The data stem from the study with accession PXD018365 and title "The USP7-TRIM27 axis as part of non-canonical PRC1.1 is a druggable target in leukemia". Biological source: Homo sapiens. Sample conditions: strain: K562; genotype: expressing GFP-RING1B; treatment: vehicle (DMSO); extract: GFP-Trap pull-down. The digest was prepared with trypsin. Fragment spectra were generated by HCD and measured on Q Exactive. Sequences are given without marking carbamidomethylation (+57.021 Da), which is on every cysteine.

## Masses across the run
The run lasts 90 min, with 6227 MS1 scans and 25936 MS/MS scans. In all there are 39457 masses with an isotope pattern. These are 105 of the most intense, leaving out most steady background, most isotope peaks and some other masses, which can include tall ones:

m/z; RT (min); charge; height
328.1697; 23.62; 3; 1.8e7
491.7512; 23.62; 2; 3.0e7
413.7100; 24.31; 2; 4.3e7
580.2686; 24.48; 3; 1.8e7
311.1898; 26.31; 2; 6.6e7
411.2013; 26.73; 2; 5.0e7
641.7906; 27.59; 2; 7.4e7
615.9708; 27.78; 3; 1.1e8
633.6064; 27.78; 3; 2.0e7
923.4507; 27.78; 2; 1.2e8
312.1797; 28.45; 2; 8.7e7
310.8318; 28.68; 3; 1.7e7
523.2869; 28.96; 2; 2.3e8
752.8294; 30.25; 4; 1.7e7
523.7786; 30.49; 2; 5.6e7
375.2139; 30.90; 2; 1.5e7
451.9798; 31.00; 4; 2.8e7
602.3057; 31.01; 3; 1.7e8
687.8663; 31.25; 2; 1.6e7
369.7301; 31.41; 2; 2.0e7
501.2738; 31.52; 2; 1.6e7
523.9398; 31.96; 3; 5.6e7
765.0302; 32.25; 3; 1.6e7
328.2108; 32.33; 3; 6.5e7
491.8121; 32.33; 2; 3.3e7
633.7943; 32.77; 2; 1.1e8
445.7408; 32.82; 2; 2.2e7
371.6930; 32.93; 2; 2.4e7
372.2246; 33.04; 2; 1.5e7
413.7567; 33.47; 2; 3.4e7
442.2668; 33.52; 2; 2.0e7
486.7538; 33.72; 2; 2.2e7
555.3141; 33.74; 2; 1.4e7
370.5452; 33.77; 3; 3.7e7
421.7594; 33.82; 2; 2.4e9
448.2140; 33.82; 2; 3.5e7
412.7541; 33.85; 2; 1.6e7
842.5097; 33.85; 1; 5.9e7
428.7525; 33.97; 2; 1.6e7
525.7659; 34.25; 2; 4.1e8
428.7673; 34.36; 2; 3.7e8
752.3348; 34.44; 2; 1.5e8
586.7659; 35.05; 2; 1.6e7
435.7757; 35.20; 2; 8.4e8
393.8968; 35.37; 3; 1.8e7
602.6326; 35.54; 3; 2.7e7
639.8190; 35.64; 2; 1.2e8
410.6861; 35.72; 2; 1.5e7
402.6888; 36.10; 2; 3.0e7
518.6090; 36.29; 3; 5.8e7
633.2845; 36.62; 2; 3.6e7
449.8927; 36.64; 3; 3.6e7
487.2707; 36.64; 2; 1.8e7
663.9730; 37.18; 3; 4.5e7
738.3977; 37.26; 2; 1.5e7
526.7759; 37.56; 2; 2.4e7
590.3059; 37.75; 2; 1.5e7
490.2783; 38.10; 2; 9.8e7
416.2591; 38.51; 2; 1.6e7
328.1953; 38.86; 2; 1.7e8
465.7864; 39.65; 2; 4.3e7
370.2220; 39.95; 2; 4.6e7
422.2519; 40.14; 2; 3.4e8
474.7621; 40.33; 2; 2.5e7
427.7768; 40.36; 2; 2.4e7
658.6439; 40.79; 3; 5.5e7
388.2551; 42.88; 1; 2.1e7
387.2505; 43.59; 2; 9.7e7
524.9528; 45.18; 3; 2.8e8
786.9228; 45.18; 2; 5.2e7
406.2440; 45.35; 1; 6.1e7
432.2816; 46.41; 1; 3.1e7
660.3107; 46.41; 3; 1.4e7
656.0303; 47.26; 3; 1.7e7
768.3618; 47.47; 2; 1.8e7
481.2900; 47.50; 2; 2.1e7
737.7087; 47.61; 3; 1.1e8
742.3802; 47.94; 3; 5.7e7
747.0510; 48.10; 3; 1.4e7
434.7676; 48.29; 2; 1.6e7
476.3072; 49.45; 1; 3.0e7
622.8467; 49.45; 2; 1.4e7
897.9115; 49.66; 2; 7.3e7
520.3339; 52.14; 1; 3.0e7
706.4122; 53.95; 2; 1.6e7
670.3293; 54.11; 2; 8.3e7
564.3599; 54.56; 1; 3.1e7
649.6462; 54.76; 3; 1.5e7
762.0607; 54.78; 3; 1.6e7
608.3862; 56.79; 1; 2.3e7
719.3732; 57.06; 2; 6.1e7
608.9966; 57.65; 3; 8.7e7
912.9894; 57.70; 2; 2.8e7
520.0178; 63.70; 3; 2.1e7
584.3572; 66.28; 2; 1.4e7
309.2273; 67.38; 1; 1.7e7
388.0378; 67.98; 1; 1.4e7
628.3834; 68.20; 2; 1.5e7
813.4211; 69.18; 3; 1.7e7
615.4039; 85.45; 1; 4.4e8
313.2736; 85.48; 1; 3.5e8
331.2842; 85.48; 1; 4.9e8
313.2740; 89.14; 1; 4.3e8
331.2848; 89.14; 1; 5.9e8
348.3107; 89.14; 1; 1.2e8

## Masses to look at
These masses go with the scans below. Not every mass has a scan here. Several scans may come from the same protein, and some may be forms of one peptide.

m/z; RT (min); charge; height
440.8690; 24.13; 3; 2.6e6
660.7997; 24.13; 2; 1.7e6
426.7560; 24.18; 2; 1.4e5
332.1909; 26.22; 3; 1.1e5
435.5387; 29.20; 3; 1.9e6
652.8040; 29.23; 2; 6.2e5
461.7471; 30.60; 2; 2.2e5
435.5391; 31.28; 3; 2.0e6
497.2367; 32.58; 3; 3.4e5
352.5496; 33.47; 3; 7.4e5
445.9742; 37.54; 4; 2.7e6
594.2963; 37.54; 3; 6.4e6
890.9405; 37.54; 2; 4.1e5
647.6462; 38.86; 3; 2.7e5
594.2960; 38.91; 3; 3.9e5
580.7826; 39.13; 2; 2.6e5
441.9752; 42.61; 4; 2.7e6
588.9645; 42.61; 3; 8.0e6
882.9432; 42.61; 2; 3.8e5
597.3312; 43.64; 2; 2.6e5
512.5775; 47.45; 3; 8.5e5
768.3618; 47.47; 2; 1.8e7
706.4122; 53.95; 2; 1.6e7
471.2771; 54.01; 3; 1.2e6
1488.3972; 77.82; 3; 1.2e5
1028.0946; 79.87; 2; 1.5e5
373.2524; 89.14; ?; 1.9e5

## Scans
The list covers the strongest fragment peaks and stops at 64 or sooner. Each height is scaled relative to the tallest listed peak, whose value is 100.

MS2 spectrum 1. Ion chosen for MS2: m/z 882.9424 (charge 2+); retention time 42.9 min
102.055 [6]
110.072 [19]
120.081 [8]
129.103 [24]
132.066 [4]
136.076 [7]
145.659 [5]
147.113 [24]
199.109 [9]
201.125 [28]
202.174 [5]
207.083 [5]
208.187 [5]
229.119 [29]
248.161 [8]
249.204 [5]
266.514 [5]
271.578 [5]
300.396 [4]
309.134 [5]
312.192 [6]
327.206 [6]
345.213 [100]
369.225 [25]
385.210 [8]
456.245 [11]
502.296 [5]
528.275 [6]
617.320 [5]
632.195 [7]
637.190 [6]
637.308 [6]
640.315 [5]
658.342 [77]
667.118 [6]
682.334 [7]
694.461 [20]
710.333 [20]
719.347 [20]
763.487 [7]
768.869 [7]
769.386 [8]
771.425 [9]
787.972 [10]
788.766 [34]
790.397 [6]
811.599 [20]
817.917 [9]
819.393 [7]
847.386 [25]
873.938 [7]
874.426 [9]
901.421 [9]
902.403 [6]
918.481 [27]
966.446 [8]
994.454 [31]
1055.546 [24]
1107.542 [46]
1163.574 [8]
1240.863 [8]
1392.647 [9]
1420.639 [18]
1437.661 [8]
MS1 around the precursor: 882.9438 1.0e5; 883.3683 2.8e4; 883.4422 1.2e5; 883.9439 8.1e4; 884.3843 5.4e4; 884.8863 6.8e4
Peptide call: DLVGMGHHFLPSEPTK
ID confidence: almost certain, 99%
Source protein: Polyhomeotic-like protein 2 (PHC2, Q8IXK0)
Explained peaks: immonium E = 102.055 | immonium H = 110.072 | immonium F = 120.081 | y1-H2O = 129.103 | y1 = 147.113 | internal PT = 199.109 | a2 = 201.125 | b2 = 229.119 | y2 = 248.161 | y3-H2O = 327.206 | y3 = 345.213 | b4 = 385.210 | y4-H2O = 456.245 | y9++ = 528.275 | b12-H2O++ = 637.308 | y6 = 658.342 | y12-NH3++ = 682.334 | b7 = 710.333 | y13++ = 719.347 | y7 = 771.425 | a8 = 819.393 | b8 = 847.386 | parent-H2O++ = 873.938 | parent-NH3++ = 874.426 | y8 = 918.481 | b9 = 994.454 | y9 = 1055.546 | b10 = 1107.542

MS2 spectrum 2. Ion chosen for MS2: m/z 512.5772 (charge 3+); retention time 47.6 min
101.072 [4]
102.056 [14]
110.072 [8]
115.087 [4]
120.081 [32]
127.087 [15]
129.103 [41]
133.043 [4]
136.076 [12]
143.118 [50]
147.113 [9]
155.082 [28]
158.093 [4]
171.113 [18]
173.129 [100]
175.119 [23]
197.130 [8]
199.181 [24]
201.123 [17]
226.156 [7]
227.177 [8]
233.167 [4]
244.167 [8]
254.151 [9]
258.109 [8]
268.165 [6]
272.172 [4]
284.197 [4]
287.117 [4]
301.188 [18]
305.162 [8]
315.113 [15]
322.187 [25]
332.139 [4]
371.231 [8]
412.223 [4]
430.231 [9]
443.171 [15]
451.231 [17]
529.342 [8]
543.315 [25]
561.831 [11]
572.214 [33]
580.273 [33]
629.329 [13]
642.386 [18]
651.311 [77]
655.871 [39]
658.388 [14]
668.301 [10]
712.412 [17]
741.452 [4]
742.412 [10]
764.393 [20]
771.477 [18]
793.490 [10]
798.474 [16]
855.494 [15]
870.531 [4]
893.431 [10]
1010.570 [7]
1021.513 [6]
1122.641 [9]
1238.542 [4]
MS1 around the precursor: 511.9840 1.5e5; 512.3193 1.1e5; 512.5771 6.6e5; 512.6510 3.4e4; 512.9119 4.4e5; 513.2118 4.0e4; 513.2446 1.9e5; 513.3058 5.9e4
Peptide call: SLPGCQEIAEEFR
ID confidence: almost certain, 99%
Source protein: Polyhomeotic-like protein 2 (PHC2, Q8IXK0)
Explained peaks: immonium Q = 101.072 | immonium E = 102.056 | immonium F = 120.081 | immonium C(cam) = 133.043 | y1-NH3 = 158.093 | a2 = 173.129 | y1 = 175.119 | b2 = 201.123 | internal LPG = 268.165 | y2-NH3 = 305.162 | internal PGC = 315.113 | y2 = 322.187 | internal PGCQ = 443.171 | y3 = 451.231 | internal PGCQE = 572.214 | y4 = 580.273 | y5 = 651.311 | y11++ = 668.301 | y6 = 764.393 | y7 = 893.431 | y10 = 1238.542

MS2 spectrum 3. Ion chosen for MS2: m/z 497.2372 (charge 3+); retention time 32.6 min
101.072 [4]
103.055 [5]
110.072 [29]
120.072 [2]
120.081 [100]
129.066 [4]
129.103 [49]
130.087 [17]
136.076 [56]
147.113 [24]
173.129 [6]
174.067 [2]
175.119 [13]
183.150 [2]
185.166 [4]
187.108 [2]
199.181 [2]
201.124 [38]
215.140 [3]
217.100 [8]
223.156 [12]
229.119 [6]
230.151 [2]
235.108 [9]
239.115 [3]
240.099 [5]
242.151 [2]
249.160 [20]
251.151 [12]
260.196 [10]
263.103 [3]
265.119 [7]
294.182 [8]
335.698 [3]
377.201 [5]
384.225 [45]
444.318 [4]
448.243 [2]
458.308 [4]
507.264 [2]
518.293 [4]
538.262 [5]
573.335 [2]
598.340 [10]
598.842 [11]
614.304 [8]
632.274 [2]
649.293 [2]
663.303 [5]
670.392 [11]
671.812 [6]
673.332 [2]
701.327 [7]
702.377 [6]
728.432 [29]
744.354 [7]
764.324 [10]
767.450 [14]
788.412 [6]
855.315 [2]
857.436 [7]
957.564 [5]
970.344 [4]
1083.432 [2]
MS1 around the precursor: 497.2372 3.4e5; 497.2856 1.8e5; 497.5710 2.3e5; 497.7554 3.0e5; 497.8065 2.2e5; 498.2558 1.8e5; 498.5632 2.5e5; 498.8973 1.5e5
Peptide call: FDTNSHNDDALLK
ID confidence: almost certain, 99%
Source protein: Somatotropin (GH1, P01241)
Explained peaks: immonium H = 110.072 | immonium F = 120.081 | y1-H2O = 129.103 | y1-NH3 = 130.087 | y1 = 147.113 | a2 = 235.108 | y2 = 260.196 | b2 = 263.103 | y4 = 444.318 | y11++ = 614.304 | b12-H2O++ = 663.303 | y12++ = 671.812 | y7 = 788.412

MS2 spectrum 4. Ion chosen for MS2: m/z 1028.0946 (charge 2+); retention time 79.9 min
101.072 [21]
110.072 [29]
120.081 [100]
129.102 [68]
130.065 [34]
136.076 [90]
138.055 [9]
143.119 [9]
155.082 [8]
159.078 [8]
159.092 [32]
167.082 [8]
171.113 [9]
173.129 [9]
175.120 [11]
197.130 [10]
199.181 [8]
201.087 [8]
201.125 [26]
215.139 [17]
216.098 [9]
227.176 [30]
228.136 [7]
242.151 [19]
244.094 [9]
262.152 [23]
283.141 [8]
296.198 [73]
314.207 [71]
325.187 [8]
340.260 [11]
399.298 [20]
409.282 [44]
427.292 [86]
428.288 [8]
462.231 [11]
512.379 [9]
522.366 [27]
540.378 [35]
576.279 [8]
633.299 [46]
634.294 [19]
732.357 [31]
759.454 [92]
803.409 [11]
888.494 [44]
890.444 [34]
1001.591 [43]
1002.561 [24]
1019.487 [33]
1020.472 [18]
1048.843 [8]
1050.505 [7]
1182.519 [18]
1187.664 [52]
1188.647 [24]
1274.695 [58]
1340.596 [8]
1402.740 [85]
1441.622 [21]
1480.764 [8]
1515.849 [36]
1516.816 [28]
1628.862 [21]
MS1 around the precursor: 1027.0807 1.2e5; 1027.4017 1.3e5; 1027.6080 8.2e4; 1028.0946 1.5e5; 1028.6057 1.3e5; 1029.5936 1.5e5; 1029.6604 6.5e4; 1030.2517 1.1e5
Peptide call: ISLLLIQSWLEPVQFLR
ID confidence: highly likely, 90%
Source protein: Somatotropin (GH1, P01241)
Explained peaks: immonium Q = 101.072 | immonium F = 120.081 | immonium W = 159.092 | a2 = 173.129 | y1 = 175.120 | internal PV = 197.130 | internal LL-CO = 199.181 | b2 = 201.125 | internal QS = 216.098 | internal LL = 227.176 | internal VQ = 228.136 | internal IQ = 242.151 | b3-H2O = 296.198 | b3 = 314.207 | internal PVQ = 325.187 | internal LLL = 340.260 | a4 = 399.298 | b4-H2O = 409.282 | b4 = 427.292 | a5 = 512.379 | b5-H2O = 522.366 | b5 = 540.378 | y6 = 759.454 | y7 = 888.494 | y8 = 1001.591 | y9 = 1187.664 | y10 = 1274.695 | y11 = 1402.740 | y12 = 1515.849

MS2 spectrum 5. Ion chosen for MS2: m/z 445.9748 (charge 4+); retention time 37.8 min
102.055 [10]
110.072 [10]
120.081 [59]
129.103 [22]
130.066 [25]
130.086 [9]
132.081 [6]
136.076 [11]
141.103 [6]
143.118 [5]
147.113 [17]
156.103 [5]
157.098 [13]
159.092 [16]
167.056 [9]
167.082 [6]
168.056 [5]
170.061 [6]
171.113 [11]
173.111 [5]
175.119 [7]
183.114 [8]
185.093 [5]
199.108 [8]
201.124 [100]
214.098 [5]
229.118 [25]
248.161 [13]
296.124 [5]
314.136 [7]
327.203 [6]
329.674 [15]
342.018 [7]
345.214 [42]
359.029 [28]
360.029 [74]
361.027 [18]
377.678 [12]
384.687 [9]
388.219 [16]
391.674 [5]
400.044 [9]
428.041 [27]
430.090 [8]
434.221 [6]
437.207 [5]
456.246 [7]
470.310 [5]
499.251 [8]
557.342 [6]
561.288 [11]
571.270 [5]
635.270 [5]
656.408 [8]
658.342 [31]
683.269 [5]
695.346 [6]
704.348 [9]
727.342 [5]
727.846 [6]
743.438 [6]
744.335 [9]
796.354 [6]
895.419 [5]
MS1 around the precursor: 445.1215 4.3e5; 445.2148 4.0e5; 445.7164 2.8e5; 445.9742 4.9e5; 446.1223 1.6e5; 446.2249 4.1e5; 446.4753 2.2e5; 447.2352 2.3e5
Relative to scan 1, the neutral mass is about 16.00 Da heavier. Recurring here: scan 1's b2, y1, y2, y3 and y6.
Peptide call: DLVGM[+15.9949]GHHFLPSEPTK
ID confidence: highly likely, 90%
Source protein: Polyhomeotic-like protein 2 (PHC2, Q8IXK0)
Explained peaks: immonium E = 102.055 | immonium H = 110.072 | immonium F = 120.081 | y1-H2O = 129.103 | y1-NH3 = 130.086 | y1 = 147.113 | internal VG = 157.098 | internal PS-H2O = 167.082 | internal PT-CO = 171.113 | y3++ = 173.111 | internal PS = 185.093 | internal PT = 199.108 | a2 = 201.124 | b2 = 229.118 | y2 = 248.161 | internal PSE-H2O = 296.124 | internal PSE = 314.136 | y3-H2O = 327.203 | y6++ = 329.674 | y3 = 345.214 | y4-H2O = 456.246 | y5 = 561.288 | y6 = 658.342

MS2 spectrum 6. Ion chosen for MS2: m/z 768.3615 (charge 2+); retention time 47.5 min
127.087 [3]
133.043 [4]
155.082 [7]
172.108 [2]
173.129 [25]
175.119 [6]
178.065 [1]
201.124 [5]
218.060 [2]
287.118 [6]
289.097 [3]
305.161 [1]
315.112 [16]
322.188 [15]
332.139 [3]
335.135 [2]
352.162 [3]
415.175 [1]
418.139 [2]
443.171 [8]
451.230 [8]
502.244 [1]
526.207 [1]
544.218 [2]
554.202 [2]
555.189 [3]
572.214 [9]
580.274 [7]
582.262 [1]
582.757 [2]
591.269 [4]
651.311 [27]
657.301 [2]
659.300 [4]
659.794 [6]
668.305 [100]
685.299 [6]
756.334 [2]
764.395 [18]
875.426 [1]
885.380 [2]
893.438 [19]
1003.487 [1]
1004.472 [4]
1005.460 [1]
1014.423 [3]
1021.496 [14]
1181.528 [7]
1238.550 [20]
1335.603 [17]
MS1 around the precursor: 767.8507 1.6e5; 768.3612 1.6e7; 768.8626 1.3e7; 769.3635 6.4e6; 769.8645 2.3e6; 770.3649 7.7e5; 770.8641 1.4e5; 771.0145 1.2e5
The same neutral mass as scan 2, at another charge and at about the same time. Recurring here: scan 2's y2, y3, y4, y5, y6, y7, y10 and y11++.
Peptide call: SLPGCQEIAEEFR
ID confidence: almost certain, 99%
Source protein: Polyhomeotic-like protein 2 (PHC2, Q8IXK0)
Explained peaks: internal PG-CO = 127.087 | immonium C(cam) = 133.043 | internal PG = 155.082 | a2 = 173.129 | y1 = 175.119 | b2 = 201.124 | internal GC = 218.060 | internal CQ = 289.097 | y2-NH3 = 305.161 | internal PGC = 315.112 | y2 = 322.188 | internal CQE = 418.139 | internal PGCQ = 443.171 | y3 = 451.230 | y8-H2O++ = 502.244 | internal PGCQE = 572.214 | y4 = 580.274 | y9-H2O++ = 582.262 | y9-NH3++ = 582.757 | y9++ = 591.269 | y5 = 651.311 | y11-H2O++ = 659.300 | y11-NH3++ = 659.794 | y11++ = 668.305 | internal PGCQEI = 685.299 | y6 = 764.395 | y7-H2O = 875.426 | y7 = 893.438 | y8-H2O = 1003.487 | y8-NH3 = 1004.472 | y8 = 1021.496 | y9 = 1181.528 | y10 = 1238.550 | y11 = 1335.603

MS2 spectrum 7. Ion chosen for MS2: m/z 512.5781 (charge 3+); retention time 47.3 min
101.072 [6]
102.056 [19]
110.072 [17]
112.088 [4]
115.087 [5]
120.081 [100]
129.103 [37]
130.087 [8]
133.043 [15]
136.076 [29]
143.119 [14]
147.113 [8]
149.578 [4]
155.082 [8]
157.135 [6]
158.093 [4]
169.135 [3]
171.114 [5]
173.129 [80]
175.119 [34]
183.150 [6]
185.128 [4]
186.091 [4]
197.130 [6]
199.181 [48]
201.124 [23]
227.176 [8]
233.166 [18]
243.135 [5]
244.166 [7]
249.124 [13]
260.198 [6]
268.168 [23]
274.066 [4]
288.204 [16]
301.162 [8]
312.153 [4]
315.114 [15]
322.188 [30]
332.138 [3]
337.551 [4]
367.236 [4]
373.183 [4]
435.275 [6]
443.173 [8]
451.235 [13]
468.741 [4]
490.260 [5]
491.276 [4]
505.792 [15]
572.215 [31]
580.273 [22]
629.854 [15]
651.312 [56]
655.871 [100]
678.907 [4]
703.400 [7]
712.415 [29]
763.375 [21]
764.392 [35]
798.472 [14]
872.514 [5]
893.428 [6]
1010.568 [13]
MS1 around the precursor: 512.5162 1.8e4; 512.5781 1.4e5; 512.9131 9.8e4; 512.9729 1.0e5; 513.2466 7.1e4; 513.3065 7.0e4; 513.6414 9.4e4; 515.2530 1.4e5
The same precursor as scan 2 and at about the same time. The peaks in common include that scan's b2, y1, y2, y3, y4, y5 and y6.
Peptide call: SLPGCQEIAEEFR
ID confidence: almost certain, 99%
Source protein: Polyhomeotic-like protein 2 (PHC2, Q8IXK0)
Explained peaks: immonium Q = 101.072 | immonium E = 102.056 | immonium R-NH3 = 112.088 | immonium F = 120.081 | immonium C(cam) = 133.043 | y1-NH3 = 158.093 | a2 = 173.129 | y1 = 175.119 | b2 = 201.124 | internal LPG = 268.168 | internal PGC = 315.114 | y2 = 322.188 | internal PGCQ = 443.173 | y3 = 451.235 | internal PGCQE = 572.215 | y4 = 580.273 | y5 = 651.312 | y6 = 764.392

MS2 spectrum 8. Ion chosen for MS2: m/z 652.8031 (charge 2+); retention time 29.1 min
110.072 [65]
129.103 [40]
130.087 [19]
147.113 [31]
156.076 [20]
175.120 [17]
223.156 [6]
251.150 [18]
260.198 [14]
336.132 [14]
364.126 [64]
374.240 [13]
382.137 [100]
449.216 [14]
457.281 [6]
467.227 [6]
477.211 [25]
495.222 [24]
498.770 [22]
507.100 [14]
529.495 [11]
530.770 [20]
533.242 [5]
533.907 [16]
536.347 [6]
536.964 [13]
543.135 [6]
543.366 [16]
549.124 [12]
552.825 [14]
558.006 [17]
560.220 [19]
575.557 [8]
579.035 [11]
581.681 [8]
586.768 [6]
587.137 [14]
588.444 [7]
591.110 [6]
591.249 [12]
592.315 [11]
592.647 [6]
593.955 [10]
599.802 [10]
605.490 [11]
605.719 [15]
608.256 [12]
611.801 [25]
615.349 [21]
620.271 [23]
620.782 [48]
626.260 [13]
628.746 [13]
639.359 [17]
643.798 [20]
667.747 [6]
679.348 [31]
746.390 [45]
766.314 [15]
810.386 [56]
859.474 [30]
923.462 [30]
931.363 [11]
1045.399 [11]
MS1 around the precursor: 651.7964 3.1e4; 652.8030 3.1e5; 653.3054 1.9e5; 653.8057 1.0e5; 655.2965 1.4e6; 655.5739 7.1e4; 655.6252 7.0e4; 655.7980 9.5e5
Peptide call: EDHLMSAM[+15.9949]NIK
ID confidence: almost certain, 99%
Source protein: Polyhomeotic-like protein 2 (PHC2, Q8IXK0) (or a close relative)
Explained peaks: immonium H = 110.072 | y1-H2O = 129.103 | y1-NH3 = 130.087 | y1 = 147.113 | internal HL-CO = 223.156 | internal HL = 251.150 | y2 = 260.198 | b3-H2O = 364.126 | y3 = 374.240 | b3 = 382.137 | y4-CH4SO = 457.281 | a4 = 467.227 | b4-H2O = 477.211 | b4 = 495.222 | y9-CH4SO++ = 498.770 | y9++ = 530.770 | y5 = 592.315 | b5-H2O = 608.256 | y6-CH4SO = 615.349 | b5 = 626.260 | parent-H2O++ = 643.798 | y6 = 679.348 | y7-CH4SO = 746.390 | b7-H2O = 766.314 | y7 = 810.386 | y8-CH4SO = 859.474 | y8 = 923.462 | b8 = 931.363 | b9 = 1045.399

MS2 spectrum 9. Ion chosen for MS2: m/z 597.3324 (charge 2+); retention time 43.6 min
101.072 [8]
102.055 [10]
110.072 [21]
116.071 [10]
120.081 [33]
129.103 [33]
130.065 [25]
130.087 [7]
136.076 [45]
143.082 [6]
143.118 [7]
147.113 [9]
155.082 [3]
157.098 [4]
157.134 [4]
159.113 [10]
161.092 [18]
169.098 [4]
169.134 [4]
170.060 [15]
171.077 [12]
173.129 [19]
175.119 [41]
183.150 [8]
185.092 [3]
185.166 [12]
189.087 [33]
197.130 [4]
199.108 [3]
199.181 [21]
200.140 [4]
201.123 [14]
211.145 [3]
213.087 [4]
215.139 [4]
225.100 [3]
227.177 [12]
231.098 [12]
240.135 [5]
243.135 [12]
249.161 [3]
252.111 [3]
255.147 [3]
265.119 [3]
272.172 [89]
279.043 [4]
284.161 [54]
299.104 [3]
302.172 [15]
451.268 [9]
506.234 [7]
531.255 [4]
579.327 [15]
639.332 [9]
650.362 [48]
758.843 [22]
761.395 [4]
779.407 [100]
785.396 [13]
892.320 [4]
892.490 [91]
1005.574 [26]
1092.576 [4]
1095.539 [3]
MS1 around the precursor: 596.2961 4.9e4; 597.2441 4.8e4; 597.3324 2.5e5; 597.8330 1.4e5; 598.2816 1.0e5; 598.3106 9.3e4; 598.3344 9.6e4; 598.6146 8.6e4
Peptide call: TSIIEAQYLR
ID confidence: almost certain, 99%
Source protein: Protein RRP5 homolog (PDCD11, Q14690)
Explained peaks: immonium Q = 101.072 | immonium E = 102.055 | immonium Y = 136.076 | a2 = 161.092 | b2-H2O = 171.077 | internal SI-CO = 173.129 | y1 = 175.119 | b2 = 189.087 | internal II-CO = 199.181 | internal SI = 201.123 | internal IE-CO = 215.139 | internal II = 227.177 | internal IE = 243.135 | b3-H2O = 284.161 | b3 = 302.172 | y3 = 451.268 | y4 = 579.327 | y5 = 650.362 | y6-H2O = 761.395 | y6 = 779.407 | y7 = 892.490 | y8 = 1005.574

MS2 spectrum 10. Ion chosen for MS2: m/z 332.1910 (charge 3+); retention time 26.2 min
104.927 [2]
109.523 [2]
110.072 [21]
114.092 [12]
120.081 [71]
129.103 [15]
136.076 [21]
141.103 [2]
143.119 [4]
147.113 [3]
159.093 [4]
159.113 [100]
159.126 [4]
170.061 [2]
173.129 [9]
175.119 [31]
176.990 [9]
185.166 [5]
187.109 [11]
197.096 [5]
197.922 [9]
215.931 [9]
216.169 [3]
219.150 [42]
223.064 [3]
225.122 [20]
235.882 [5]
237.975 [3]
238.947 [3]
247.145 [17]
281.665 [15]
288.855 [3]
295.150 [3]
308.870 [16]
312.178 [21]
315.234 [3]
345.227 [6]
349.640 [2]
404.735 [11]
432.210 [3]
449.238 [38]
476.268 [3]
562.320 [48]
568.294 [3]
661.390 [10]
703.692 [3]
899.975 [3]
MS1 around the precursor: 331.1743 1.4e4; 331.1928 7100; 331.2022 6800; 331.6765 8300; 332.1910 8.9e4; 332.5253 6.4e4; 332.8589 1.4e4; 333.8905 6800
Peptide call: SVFVIHHR
ID confidence: almost certain, 99%
Source protein: Zinc finger protein 446 (ZNF446, Q9NWS9)
Explained peaks: immonium H = 110.072 | immonium F = 120.081 | a2 = 159.113 | y1 = 175.119 | b2 = 187.109 | internal VF-CO = 219.150 | y3++ = 225.122 | internal VF = 247.145 | y4++ = 281.665 | y2-NH3 = 295.150 | y2 = 312.178 | y6++ = 404.735 | y3-NH3 = 432.210 | y3 = 449.238 | y4 = 562.320 | y5 = 661.390

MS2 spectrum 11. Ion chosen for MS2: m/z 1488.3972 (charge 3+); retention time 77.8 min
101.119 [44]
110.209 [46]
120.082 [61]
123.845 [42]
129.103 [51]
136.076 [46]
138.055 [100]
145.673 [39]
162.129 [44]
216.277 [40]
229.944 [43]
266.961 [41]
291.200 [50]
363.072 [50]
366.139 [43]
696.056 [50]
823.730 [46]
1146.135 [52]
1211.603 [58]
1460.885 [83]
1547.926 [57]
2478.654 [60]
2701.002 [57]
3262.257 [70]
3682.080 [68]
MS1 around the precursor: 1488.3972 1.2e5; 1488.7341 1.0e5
Peptide call: not identified

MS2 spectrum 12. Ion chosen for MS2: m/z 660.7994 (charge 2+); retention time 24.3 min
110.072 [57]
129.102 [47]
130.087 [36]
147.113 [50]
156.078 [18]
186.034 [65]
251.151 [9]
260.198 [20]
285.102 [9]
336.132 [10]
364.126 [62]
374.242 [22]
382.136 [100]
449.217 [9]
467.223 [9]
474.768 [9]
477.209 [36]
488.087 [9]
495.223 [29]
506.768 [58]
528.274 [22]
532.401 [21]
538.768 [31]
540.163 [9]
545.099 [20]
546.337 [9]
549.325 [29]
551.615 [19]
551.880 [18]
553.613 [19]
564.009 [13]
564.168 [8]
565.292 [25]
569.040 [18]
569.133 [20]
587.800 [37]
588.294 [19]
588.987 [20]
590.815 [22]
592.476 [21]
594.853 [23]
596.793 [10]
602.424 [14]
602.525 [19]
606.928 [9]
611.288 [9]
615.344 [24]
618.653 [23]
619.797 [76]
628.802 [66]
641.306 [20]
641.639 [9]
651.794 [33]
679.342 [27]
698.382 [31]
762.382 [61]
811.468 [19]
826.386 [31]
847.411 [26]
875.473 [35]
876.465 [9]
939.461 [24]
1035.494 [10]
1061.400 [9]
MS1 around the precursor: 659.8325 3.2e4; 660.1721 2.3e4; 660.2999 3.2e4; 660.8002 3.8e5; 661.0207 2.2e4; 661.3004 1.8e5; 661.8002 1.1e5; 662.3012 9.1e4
Compared with scan 8, this peptide measures about 15.99 Da heavier. Shared peaks include scan 8's b3, b4, y1, y2, y3 and y6. Moved by the same mass, divided by the ion's charge: that scan's b9 to 1061.400, y7 to 826.386, y8 to 939.461, y9++ to 538.768.
Peptide call: EDHLM[+15.9949]SAM[+15.9949]NIK
ID confidence: almost certain, 99%
Source protein: Polyhomeotic-like protein 2 (PHC2, Q8IXK0) (or a close relative)
Explained peaks: immonium H = 110.072 | y1-H2O = 129.102 | y1-NH3 = 130.087 | y1 = 147.113 | y2 = 260.198 | b3-H2O = 364.126 | y3 = 374.242 | b3 = 382.136 | a4 = 467.223 | b4-H2O = 477.209 | b4 = 495.223 | y9-CH4SO++ = 506.768 | y9++ = 538.768 | y6-CH4SO = 615.344 | parent-CH4SO++ = 628.802 | parent-H2O++ = 651.794 | y6 = 679.342 | y7-CH4SO = 762.382 | y7 = 826.386 | y8-CH4SO = 875.473 | y8 = 939.461 | b9 = 1061.400

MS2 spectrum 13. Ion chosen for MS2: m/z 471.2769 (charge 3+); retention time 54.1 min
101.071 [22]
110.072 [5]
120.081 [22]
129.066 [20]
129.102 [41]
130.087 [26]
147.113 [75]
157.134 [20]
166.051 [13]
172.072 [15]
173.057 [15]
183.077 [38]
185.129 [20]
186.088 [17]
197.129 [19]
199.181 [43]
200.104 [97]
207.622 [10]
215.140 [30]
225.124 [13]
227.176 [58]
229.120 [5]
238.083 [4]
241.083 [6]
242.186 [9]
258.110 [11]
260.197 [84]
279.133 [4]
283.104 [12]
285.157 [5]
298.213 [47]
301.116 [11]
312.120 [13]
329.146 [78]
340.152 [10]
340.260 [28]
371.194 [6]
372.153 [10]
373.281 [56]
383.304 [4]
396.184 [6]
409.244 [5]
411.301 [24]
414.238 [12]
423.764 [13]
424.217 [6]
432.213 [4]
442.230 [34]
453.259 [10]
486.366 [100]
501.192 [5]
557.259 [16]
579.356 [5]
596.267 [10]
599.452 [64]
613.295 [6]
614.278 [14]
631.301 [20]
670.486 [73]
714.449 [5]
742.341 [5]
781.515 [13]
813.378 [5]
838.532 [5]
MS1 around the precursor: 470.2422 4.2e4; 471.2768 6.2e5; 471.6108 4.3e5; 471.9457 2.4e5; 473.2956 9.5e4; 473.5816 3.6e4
Peptide call: AQEIDGQALLLLK
ID confidence: almost certain, 99%
Source protein: Polyhomeotic-like protein 2 (PHC2, Q8IXK0) (or a close relative)
Explained peaks: immonium Q = 101.071 | y1-H2O = 129.102 | y1-NH3 = 130.087 | y1 = 147.113 | internal AL-CO = 157.134 | internal DG = 173.057 | b2-NH3 = 183.077 | internal AL = 185.129 | internal GQ = 186.088 | internal LL-CO = 199.181 | b2 = 200.104 | internal LL = 227.176 | internal ID = 229.120 | y2-H2O = 242.186 | internal QE = 258.110 | y2 = 260.197 | internal ALL = 298.213 | internal DGQ = 301.116 | b3-NH3 = 312.120 | b3 = 329.146 | internal LLL = 340.260 | internal QEI = 371.194 | internal DGQA = 372.153 | y3 = 373.281 | a4 = 414.238 | b4-H2O = 424.217 | b4 = 442.230 | y4 = 486.366 | b5 = 557.259 | b6-H2O = 596.267 | y5 = 599.452 | b6 = 614.278 | y6 = 670.486 | b7 = 742.341 | y7-NH3 = 781.515 | b8 = 813.378

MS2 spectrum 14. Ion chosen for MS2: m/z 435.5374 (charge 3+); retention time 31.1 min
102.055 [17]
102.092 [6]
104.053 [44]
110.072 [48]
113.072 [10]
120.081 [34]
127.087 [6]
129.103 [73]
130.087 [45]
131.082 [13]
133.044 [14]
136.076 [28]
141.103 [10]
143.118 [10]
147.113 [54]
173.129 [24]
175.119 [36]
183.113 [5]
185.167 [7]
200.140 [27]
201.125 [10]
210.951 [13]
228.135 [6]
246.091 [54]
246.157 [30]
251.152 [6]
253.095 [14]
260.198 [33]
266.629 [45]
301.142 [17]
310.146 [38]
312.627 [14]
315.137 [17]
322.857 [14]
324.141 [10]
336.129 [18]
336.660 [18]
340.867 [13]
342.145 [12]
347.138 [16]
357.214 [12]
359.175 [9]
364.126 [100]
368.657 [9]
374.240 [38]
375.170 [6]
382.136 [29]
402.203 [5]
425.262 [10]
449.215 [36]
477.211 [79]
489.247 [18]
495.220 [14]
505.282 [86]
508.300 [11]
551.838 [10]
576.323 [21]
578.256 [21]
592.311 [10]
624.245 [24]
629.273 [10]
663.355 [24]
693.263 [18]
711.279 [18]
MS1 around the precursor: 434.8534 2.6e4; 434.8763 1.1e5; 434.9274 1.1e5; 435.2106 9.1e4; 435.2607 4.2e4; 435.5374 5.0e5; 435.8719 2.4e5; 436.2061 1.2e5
The same neutral mass as scan 8, at another charge, but 2 min later. A modification may sit on another residue here, which would move the fragments between the two sites. Recurring here: that scan's b3, b4, y1, y2 and y3.
Peptide call: EDHLM[+15.9949]SAMNIK
ID confidence: almost certain, 99%
Source protein: Polyhomeotic-like protein 2 (PHC2, Q8IXK0) (or a close relative)
Explained peaks: a1 = 102.055 | immonium M = 104.053 | immonium H = 110.072 | y1-H2O = 129.103 | y1-NH3 = 130.087 | y1 = 147.113 | internal NI-CO = 200.140 | internal NI = 228.135 | internal MN = 246.091 | internal HL = 251.152 | internal DH = 253.095 | y2 = 260.198 | b5-H2O++ = 312.627 | y3-NH3 = 357.214 | internal MNI = 359.175 | b3-H2O = 364.126 | y3 = 374.240 | b3 = 382.136 | b4-H2O = 477.211 | b4 = 495.220 | y4 = 505.282 | y5 = 576.323 | b5-CH4SO = 578.256 | b5-H2O = 624.245 | y6 = 663.355 | b6-H2O = 711.279

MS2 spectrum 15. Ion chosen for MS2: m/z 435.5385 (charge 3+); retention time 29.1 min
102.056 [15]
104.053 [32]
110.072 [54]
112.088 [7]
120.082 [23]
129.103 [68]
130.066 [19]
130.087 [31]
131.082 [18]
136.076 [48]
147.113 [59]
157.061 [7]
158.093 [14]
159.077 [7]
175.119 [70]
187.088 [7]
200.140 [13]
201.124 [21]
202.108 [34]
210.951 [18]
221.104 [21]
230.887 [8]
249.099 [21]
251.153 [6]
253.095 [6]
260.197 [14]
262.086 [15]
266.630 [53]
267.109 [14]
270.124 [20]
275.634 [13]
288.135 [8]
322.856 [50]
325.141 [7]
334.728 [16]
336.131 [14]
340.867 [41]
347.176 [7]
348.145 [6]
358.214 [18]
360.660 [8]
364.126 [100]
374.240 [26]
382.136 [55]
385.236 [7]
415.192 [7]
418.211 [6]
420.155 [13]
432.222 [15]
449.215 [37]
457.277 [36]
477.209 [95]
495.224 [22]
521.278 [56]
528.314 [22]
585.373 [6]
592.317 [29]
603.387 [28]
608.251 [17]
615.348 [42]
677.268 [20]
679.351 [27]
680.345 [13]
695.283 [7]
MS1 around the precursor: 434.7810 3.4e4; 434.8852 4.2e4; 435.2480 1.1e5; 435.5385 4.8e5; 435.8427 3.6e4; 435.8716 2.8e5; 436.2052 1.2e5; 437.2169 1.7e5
The same neutral mass as scan 8, in a different charge state and at about the same time. Recurring here: scan 8's b3, b4, y1, y2, y3, y5 and y6.
Peptide call: EDHLMSAM[+15.9949]NIK
ID confidence: highly likely, 95%
Source protein: Polyhomeotic-like protein 2 (PHC2, Q8IXK0) (or a close relative)
Explained peaks: a1 = 102.056 | immonium M = 104.053 | immonium H = 110.072 | y1-H2O = 129.103 | y1-NH3 = 130.087 | y1 = 147.113 | y2 = 260.197 | b6-H2O++ = 348.145 | b3-H2O = 364.126 | y3 = 374.240 | b3 = 382.136 | internal SAM[+15.9949]N = 420.155 | y4-CH4SO = 457.277 | b4-H2O = 477.209 | b4 = 495.224 | y4 = 521.278 | y5-CH4SO = 528.314 | y5 = 592.317 | b5-H2O = 608.251 | y6-CH4SO = 615.348 | y6 = 679.351 | b6-H2O = 695.283

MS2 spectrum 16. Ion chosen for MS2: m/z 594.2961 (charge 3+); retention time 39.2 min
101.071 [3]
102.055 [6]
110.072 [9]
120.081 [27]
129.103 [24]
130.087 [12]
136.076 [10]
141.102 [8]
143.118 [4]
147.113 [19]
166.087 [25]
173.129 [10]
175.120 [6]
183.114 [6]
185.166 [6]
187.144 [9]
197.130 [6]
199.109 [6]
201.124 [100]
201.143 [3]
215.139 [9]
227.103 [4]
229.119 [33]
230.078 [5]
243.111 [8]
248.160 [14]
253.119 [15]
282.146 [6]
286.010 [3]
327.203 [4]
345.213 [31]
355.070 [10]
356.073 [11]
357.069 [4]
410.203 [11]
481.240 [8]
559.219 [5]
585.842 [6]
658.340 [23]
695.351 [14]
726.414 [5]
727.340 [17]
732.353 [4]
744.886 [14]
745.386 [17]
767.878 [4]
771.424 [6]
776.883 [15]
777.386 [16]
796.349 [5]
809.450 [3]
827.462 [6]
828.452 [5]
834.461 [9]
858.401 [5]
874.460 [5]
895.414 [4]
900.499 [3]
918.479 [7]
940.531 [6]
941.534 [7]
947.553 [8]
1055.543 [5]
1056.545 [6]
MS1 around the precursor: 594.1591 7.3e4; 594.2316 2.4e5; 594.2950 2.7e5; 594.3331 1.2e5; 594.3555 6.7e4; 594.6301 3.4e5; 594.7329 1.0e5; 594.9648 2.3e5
Same neutral mass as scan 5, at another charge. Shared peaks include that scan's b2, y1, y2, y3 and y6.
Peptide call: DLVGM[+15.9949]GHHFLPSEPTK
ID confidence: almost certain, 99%
Source protein: Polyhomeotic-like protein 2 (PHC2, Q8IXK0)
Explained peaks: immonium E = 102.055 | immonium H = 110.072 | immonium F = 120.081 | y1-H2O = 129.103 | y1-NH3 = 130.087 | y1 = 147.113 | internal PT = 199.109 | a2 = 201.124 | internal EP = 227.103 | b2 = 229.119 | y2 = 248.160 | y3-H2O = 327.203 | y3 = 345.213 | y6 = 658.340 | y14-CH4SO++ = 744.886 | y14-CH4SO++ 13C = 745.386 | y14-H2O++ = 767.878 | y7 = 771.424 | y14++ = 776.883 | y14++ 13C = 777.386 | y9 = 1055.543 | y9 13C = 1056.545

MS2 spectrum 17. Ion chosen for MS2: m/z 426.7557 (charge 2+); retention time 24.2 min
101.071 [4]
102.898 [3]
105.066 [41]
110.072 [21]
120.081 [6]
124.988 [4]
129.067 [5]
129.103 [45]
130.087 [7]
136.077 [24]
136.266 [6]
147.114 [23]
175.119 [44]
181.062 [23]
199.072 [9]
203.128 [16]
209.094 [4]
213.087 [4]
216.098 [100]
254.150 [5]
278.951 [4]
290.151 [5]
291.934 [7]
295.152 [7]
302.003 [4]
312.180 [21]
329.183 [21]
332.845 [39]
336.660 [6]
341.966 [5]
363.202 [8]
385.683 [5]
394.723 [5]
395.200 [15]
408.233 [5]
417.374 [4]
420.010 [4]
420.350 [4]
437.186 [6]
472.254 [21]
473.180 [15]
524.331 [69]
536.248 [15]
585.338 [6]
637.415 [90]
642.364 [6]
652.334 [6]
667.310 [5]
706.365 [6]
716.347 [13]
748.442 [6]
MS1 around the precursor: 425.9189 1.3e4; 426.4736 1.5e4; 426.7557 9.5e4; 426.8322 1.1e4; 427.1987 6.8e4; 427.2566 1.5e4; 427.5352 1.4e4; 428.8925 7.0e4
Peptide call: SQLVIHR
ID confidence: highly likely, 90%
Source protein: Zinc finger protein 446 (ZNF446, Q9NWS9) (or a close relative)
Explained peaks: immonium Q = 101.071 | immonium H = 110.072 | y1 = 175.119 | b2-NH3 = 199.072 | b2 = 216.098 | y2-NH3 = 295.152 | y2 = 312.180 | b3 = 329.183 | y3-NH3 = 408.233 | y4 = 524.331 | y5 = 637.415 | y6-NH3 = 748.442

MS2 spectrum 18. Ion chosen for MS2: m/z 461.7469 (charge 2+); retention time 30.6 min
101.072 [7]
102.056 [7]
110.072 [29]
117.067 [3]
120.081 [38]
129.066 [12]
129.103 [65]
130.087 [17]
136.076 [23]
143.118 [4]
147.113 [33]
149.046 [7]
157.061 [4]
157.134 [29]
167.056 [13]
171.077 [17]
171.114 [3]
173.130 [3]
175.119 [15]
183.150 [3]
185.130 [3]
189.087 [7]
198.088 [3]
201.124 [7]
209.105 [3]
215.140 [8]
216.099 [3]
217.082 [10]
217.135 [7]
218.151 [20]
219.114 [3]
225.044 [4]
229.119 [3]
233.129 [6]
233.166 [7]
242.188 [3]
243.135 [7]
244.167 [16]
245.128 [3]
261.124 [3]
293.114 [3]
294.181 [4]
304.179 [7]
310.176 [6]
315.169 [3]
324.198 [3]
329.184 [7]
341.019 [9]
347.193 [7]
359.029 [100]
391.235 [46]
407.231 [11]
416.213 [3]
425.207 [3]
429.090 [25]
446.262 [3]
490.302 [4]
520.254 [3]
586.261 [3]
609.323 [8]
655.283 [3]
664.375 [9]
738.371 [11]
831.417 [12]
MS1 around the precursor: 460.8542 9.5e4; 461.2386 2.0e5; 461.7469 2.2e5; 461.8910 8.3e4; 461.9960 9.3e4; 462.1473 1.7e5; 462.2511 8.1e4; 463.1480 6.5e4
Peptide call: ALEYVEAK
ID confidence: highly likely, 95%
Source protein: Protein RRP5 homolog (PDCD11, Q14690)
Explained peaks: immonium E = 102.056 | y1-H2O = 129.103 | y1-NH3 = 130.087 | immonium Y = 136.076 | y1 = 147.113 | a2 = 157.134 | b2 = 185.130 | y2-NH3 = 201.124 | y2 = 218.151 | y3-H2O = 329.184 | y3 = 347.193 | y4 = 446.262 | y5 = 609.323 | y6 = 738.371

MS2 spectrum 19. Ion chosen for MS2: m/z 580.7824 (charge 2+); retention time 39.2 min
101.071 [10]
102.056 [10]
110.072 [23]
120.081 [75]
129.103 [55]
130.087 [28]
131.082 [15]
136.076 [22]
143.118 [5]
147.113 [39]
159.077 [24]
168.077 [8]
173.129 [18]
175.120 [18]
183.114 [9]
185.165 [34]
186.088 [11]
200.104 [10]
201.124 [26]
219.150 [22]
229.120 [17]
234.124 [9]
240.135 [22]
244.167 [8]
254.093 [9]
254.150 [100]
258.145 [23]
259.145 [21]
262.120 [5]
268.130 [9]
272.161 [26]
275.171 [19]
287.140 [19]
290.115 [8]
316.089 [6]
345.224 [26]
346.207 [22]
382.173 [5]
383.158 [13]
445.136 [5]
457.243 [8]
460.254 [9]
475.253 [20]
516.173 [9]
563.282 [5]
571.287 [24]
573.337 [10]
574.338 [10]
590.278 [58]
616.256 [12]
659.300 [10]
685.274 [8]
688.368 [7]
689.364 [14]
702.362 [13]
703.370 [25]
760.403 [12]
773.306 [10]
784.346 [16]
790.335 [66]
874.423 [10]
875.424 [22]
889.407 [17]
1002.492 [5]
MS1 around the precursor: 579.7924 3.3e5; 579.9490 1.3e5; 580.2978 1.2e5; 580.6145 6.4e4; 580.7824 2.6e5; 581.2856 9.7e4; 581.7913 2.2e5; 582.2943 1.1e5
Peptide call: KEDQEATSPR
ID confidence: less likely, 30%
Explained peaks: immonium Q = 101.071 | immonium E = 102.056 | y1 = 175.120 | b2-H2O = 240.135 | b2 = 258.145 | y4 = 460.254 | b7-H2O = 784.346 | b8 = 889.407

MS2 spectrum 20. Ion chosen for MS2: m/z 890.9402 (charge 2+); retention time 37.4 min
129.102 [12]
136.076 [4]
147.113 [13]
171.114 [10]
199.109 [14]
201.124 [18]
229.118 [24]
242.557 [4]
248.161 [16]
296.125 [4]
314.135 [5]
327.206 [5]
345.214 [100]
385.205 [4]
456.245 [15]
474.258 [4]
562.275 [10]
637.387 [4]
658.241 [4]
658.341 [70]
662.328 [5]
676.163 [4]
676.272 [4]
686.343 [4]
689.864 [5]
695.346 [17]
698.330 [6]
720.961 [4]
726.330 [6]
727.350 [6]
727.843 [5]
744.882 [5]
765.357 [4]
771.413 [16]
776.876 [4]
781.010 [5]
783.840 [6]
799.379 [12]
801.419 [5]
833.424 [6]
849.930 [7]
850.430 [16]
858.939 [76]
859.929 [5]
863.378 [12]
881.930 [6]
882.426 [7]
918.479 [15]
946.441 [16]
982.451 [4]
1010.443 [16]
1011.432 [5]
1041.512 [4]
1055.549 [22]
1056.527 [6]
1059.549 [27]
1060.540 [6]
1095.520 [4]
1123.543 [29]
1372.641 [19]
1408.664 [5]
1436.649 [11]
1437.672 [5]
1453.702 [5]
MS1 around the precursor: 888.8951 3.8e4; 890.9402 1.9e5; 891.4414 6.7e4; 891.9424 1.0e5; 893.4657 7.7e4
Same neutral mass as scan 16, at another charge, but 2 min earlier. Shared peaks include that scan's b2, y1, y2, y3, y6, y7, y9 and y14++.
Peptide call: DLVGM[+15.9949]GHHFLPSEPTK
ID confidence: almost certain, 99%
Source protein: Polyhomeotic-like protein 2 (PHC2, Q8IXK0)
Explained peaks: y1-H2O = 129.102 | y1 = 147.113 | internal PT-CO = 171.114 | internal PT = 199.109 | a2 = 201.124 | b2 = 229.118 | y2 = 248.161 | internal PSE-H2O = 296.125 | internal PSE = 314.135 | y3-H2O = 327.206 | y3 = 345.214 | b4 = 385.205 | y4-H2O = 456.245 | y4 = 474.258 | b10++ = 562.275 | y6 = 658.341 | b7-CH4SO = 662.328 | y13-CH4SO++ = 695.346 | a7 = 698.330 | b7 = 726.330 | y13++ = 727.350 | y14-CH4SO++ = 744.882 | y7 = 771.413 | y14++ = 776.876 | y15++ = 833.424 | parent-CH4SO++ = 858.939 | b8 = 863.378 | parent-H2O++ = 881.930 | parent-NH3++ = 882.426 | y8 = 918.479 | a9 = 982.451 | b9 = 1010.443 | y9 = 1055.549 | b10 = 1123.543 | a13 = 1408.664 | b13 = 1436.649 | y13 = 1453.702

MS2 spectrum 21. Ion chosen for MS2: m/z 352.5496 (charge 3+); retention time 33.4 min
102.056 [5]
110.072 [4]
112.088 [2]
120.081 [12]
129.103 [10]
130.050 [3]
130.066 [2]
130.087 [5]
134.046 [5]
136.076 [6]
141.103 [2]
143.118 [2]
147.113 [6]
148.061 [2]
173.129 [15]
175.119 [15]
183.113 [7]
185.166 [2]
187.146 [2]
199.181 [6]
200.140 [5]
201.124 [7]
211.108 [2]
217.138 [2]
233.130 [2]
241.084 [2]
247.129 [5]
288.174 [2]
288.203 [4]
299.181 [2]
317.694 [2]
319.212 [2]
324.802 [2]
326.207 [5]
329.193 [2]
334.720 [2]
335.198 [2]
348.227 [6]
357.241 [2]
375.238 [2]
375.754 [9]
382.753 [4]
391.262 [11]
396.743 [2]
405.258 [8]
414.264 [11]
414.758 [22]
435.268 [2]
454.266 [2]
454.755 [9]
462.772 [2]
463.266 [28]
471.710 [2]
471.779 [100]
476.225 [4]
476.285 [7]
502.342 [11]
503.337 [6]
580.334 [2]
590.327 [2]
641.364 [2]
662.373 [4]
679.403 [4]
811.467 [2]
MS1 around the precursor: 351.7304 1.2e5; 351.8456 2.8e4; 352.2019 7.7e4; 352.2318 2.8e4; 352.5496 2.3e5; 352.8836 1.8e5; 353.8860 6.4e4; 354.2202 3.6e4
Peptide call: no reliable match

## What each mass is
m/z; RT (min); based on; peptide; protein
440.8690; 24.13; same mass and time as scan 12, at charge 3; EDHLM[+15.9949]SAM[+15.9949]NIK; PHC2 (or a close relative)
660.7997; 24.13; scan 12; EDHLM[+15.9949]SAM[+15.9949]NIK; PHC2 (or a close relative)
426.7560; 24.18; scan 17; SQLVIHR; ZNF446 (or a close relative)
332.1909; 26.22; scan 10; SVFVIHHR; ZNF446
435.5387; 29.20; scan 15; EDHLMSAM[+15.9949]NIK; PHC2 (or a close relative)
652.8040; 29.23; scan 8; EDHLMSAM[+15.9949]NIK; PHC2 (or a close relative)
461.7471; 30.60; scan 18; ALEYVEAK; PDCD11
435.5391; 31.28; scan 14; EDHLM[+15.9949]SAMNIK; PHC2 (or a close relative)
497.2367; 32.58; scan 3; FDTNSHNDDALLK; GH1
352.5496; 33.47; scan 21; unassigned; -
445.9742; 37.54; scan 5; DLVGM[+15.9949]GHHFLPSEPTK; PHC2
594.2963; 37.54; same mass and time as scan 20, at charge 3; DLVGM[+15.9949]GHHFLPSEPTK; PHC2
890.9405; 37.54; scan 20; DLVGM[+15.9949]GHHFLPSEPTK; PHC2
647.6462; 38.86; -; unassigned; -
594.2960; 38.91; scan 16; DLVGM[+15.9949]GHHFLPSEPTK; PHC2
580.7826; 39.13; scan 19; KEDQEATSPR (only a guess); -
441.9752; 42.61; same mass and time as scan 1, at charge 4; DLVGMGHHFLPSEPTK; PHC2
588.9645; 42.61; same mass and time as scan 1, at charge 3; DLVGMGHHFLPSEPTK; PHC2
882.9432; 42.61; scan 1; DLVGMGHHFLPSEPTK; PHC2
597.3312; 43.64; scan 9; TSIIEAQYLR; PDCD11
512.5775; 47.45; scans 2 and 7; SLPGCQEIAEEFR; PHC2
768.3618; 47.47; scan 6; SLPGCQEIAEEFR; PHC2
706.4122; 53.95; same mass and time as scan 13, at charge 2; AQEIDGQALLLLK; PHC2 (or a close relative)
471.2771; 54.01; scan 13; AQEIDGQALLLLK; PHC2 (or a close relative)
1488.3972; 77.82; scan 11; unassigned; -
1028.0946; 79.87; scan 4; ISLLLIQSWLEPVQFLR; GH1
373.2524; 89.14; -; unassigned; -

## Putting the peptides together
- Scans 1, 2, 5, 6, 7, 8, 12, 13, 14, 15, 16 and 20: 4 peptides of Polyhomeotic-like protein 2 (PHC2, Q8IXK0). These scans cover residues 778-793 and 805-841 of its 858 residues. 2 of the peptides could also come from a close relative.
- Scans 3 and 4: 2 peptides of Somatotropin (GH1, P01241). These scans cover residues 104-120 and 172-184 of its 217 residues.
- Scans 9 and 18: 2 peptides of Protein RRP5 homolog (PDCD11, Q14690). These scans cover residues 437-446 and 1858-1865 of its 1871 residues.
- Scans 10 and 17: 2 peptides of Zinc finger protein 446 (ZNF446, Q9NWS9). These scans cover residues 345-352 and 408-414 of its 450 residues. 1 of the peptides could also come from a close relative.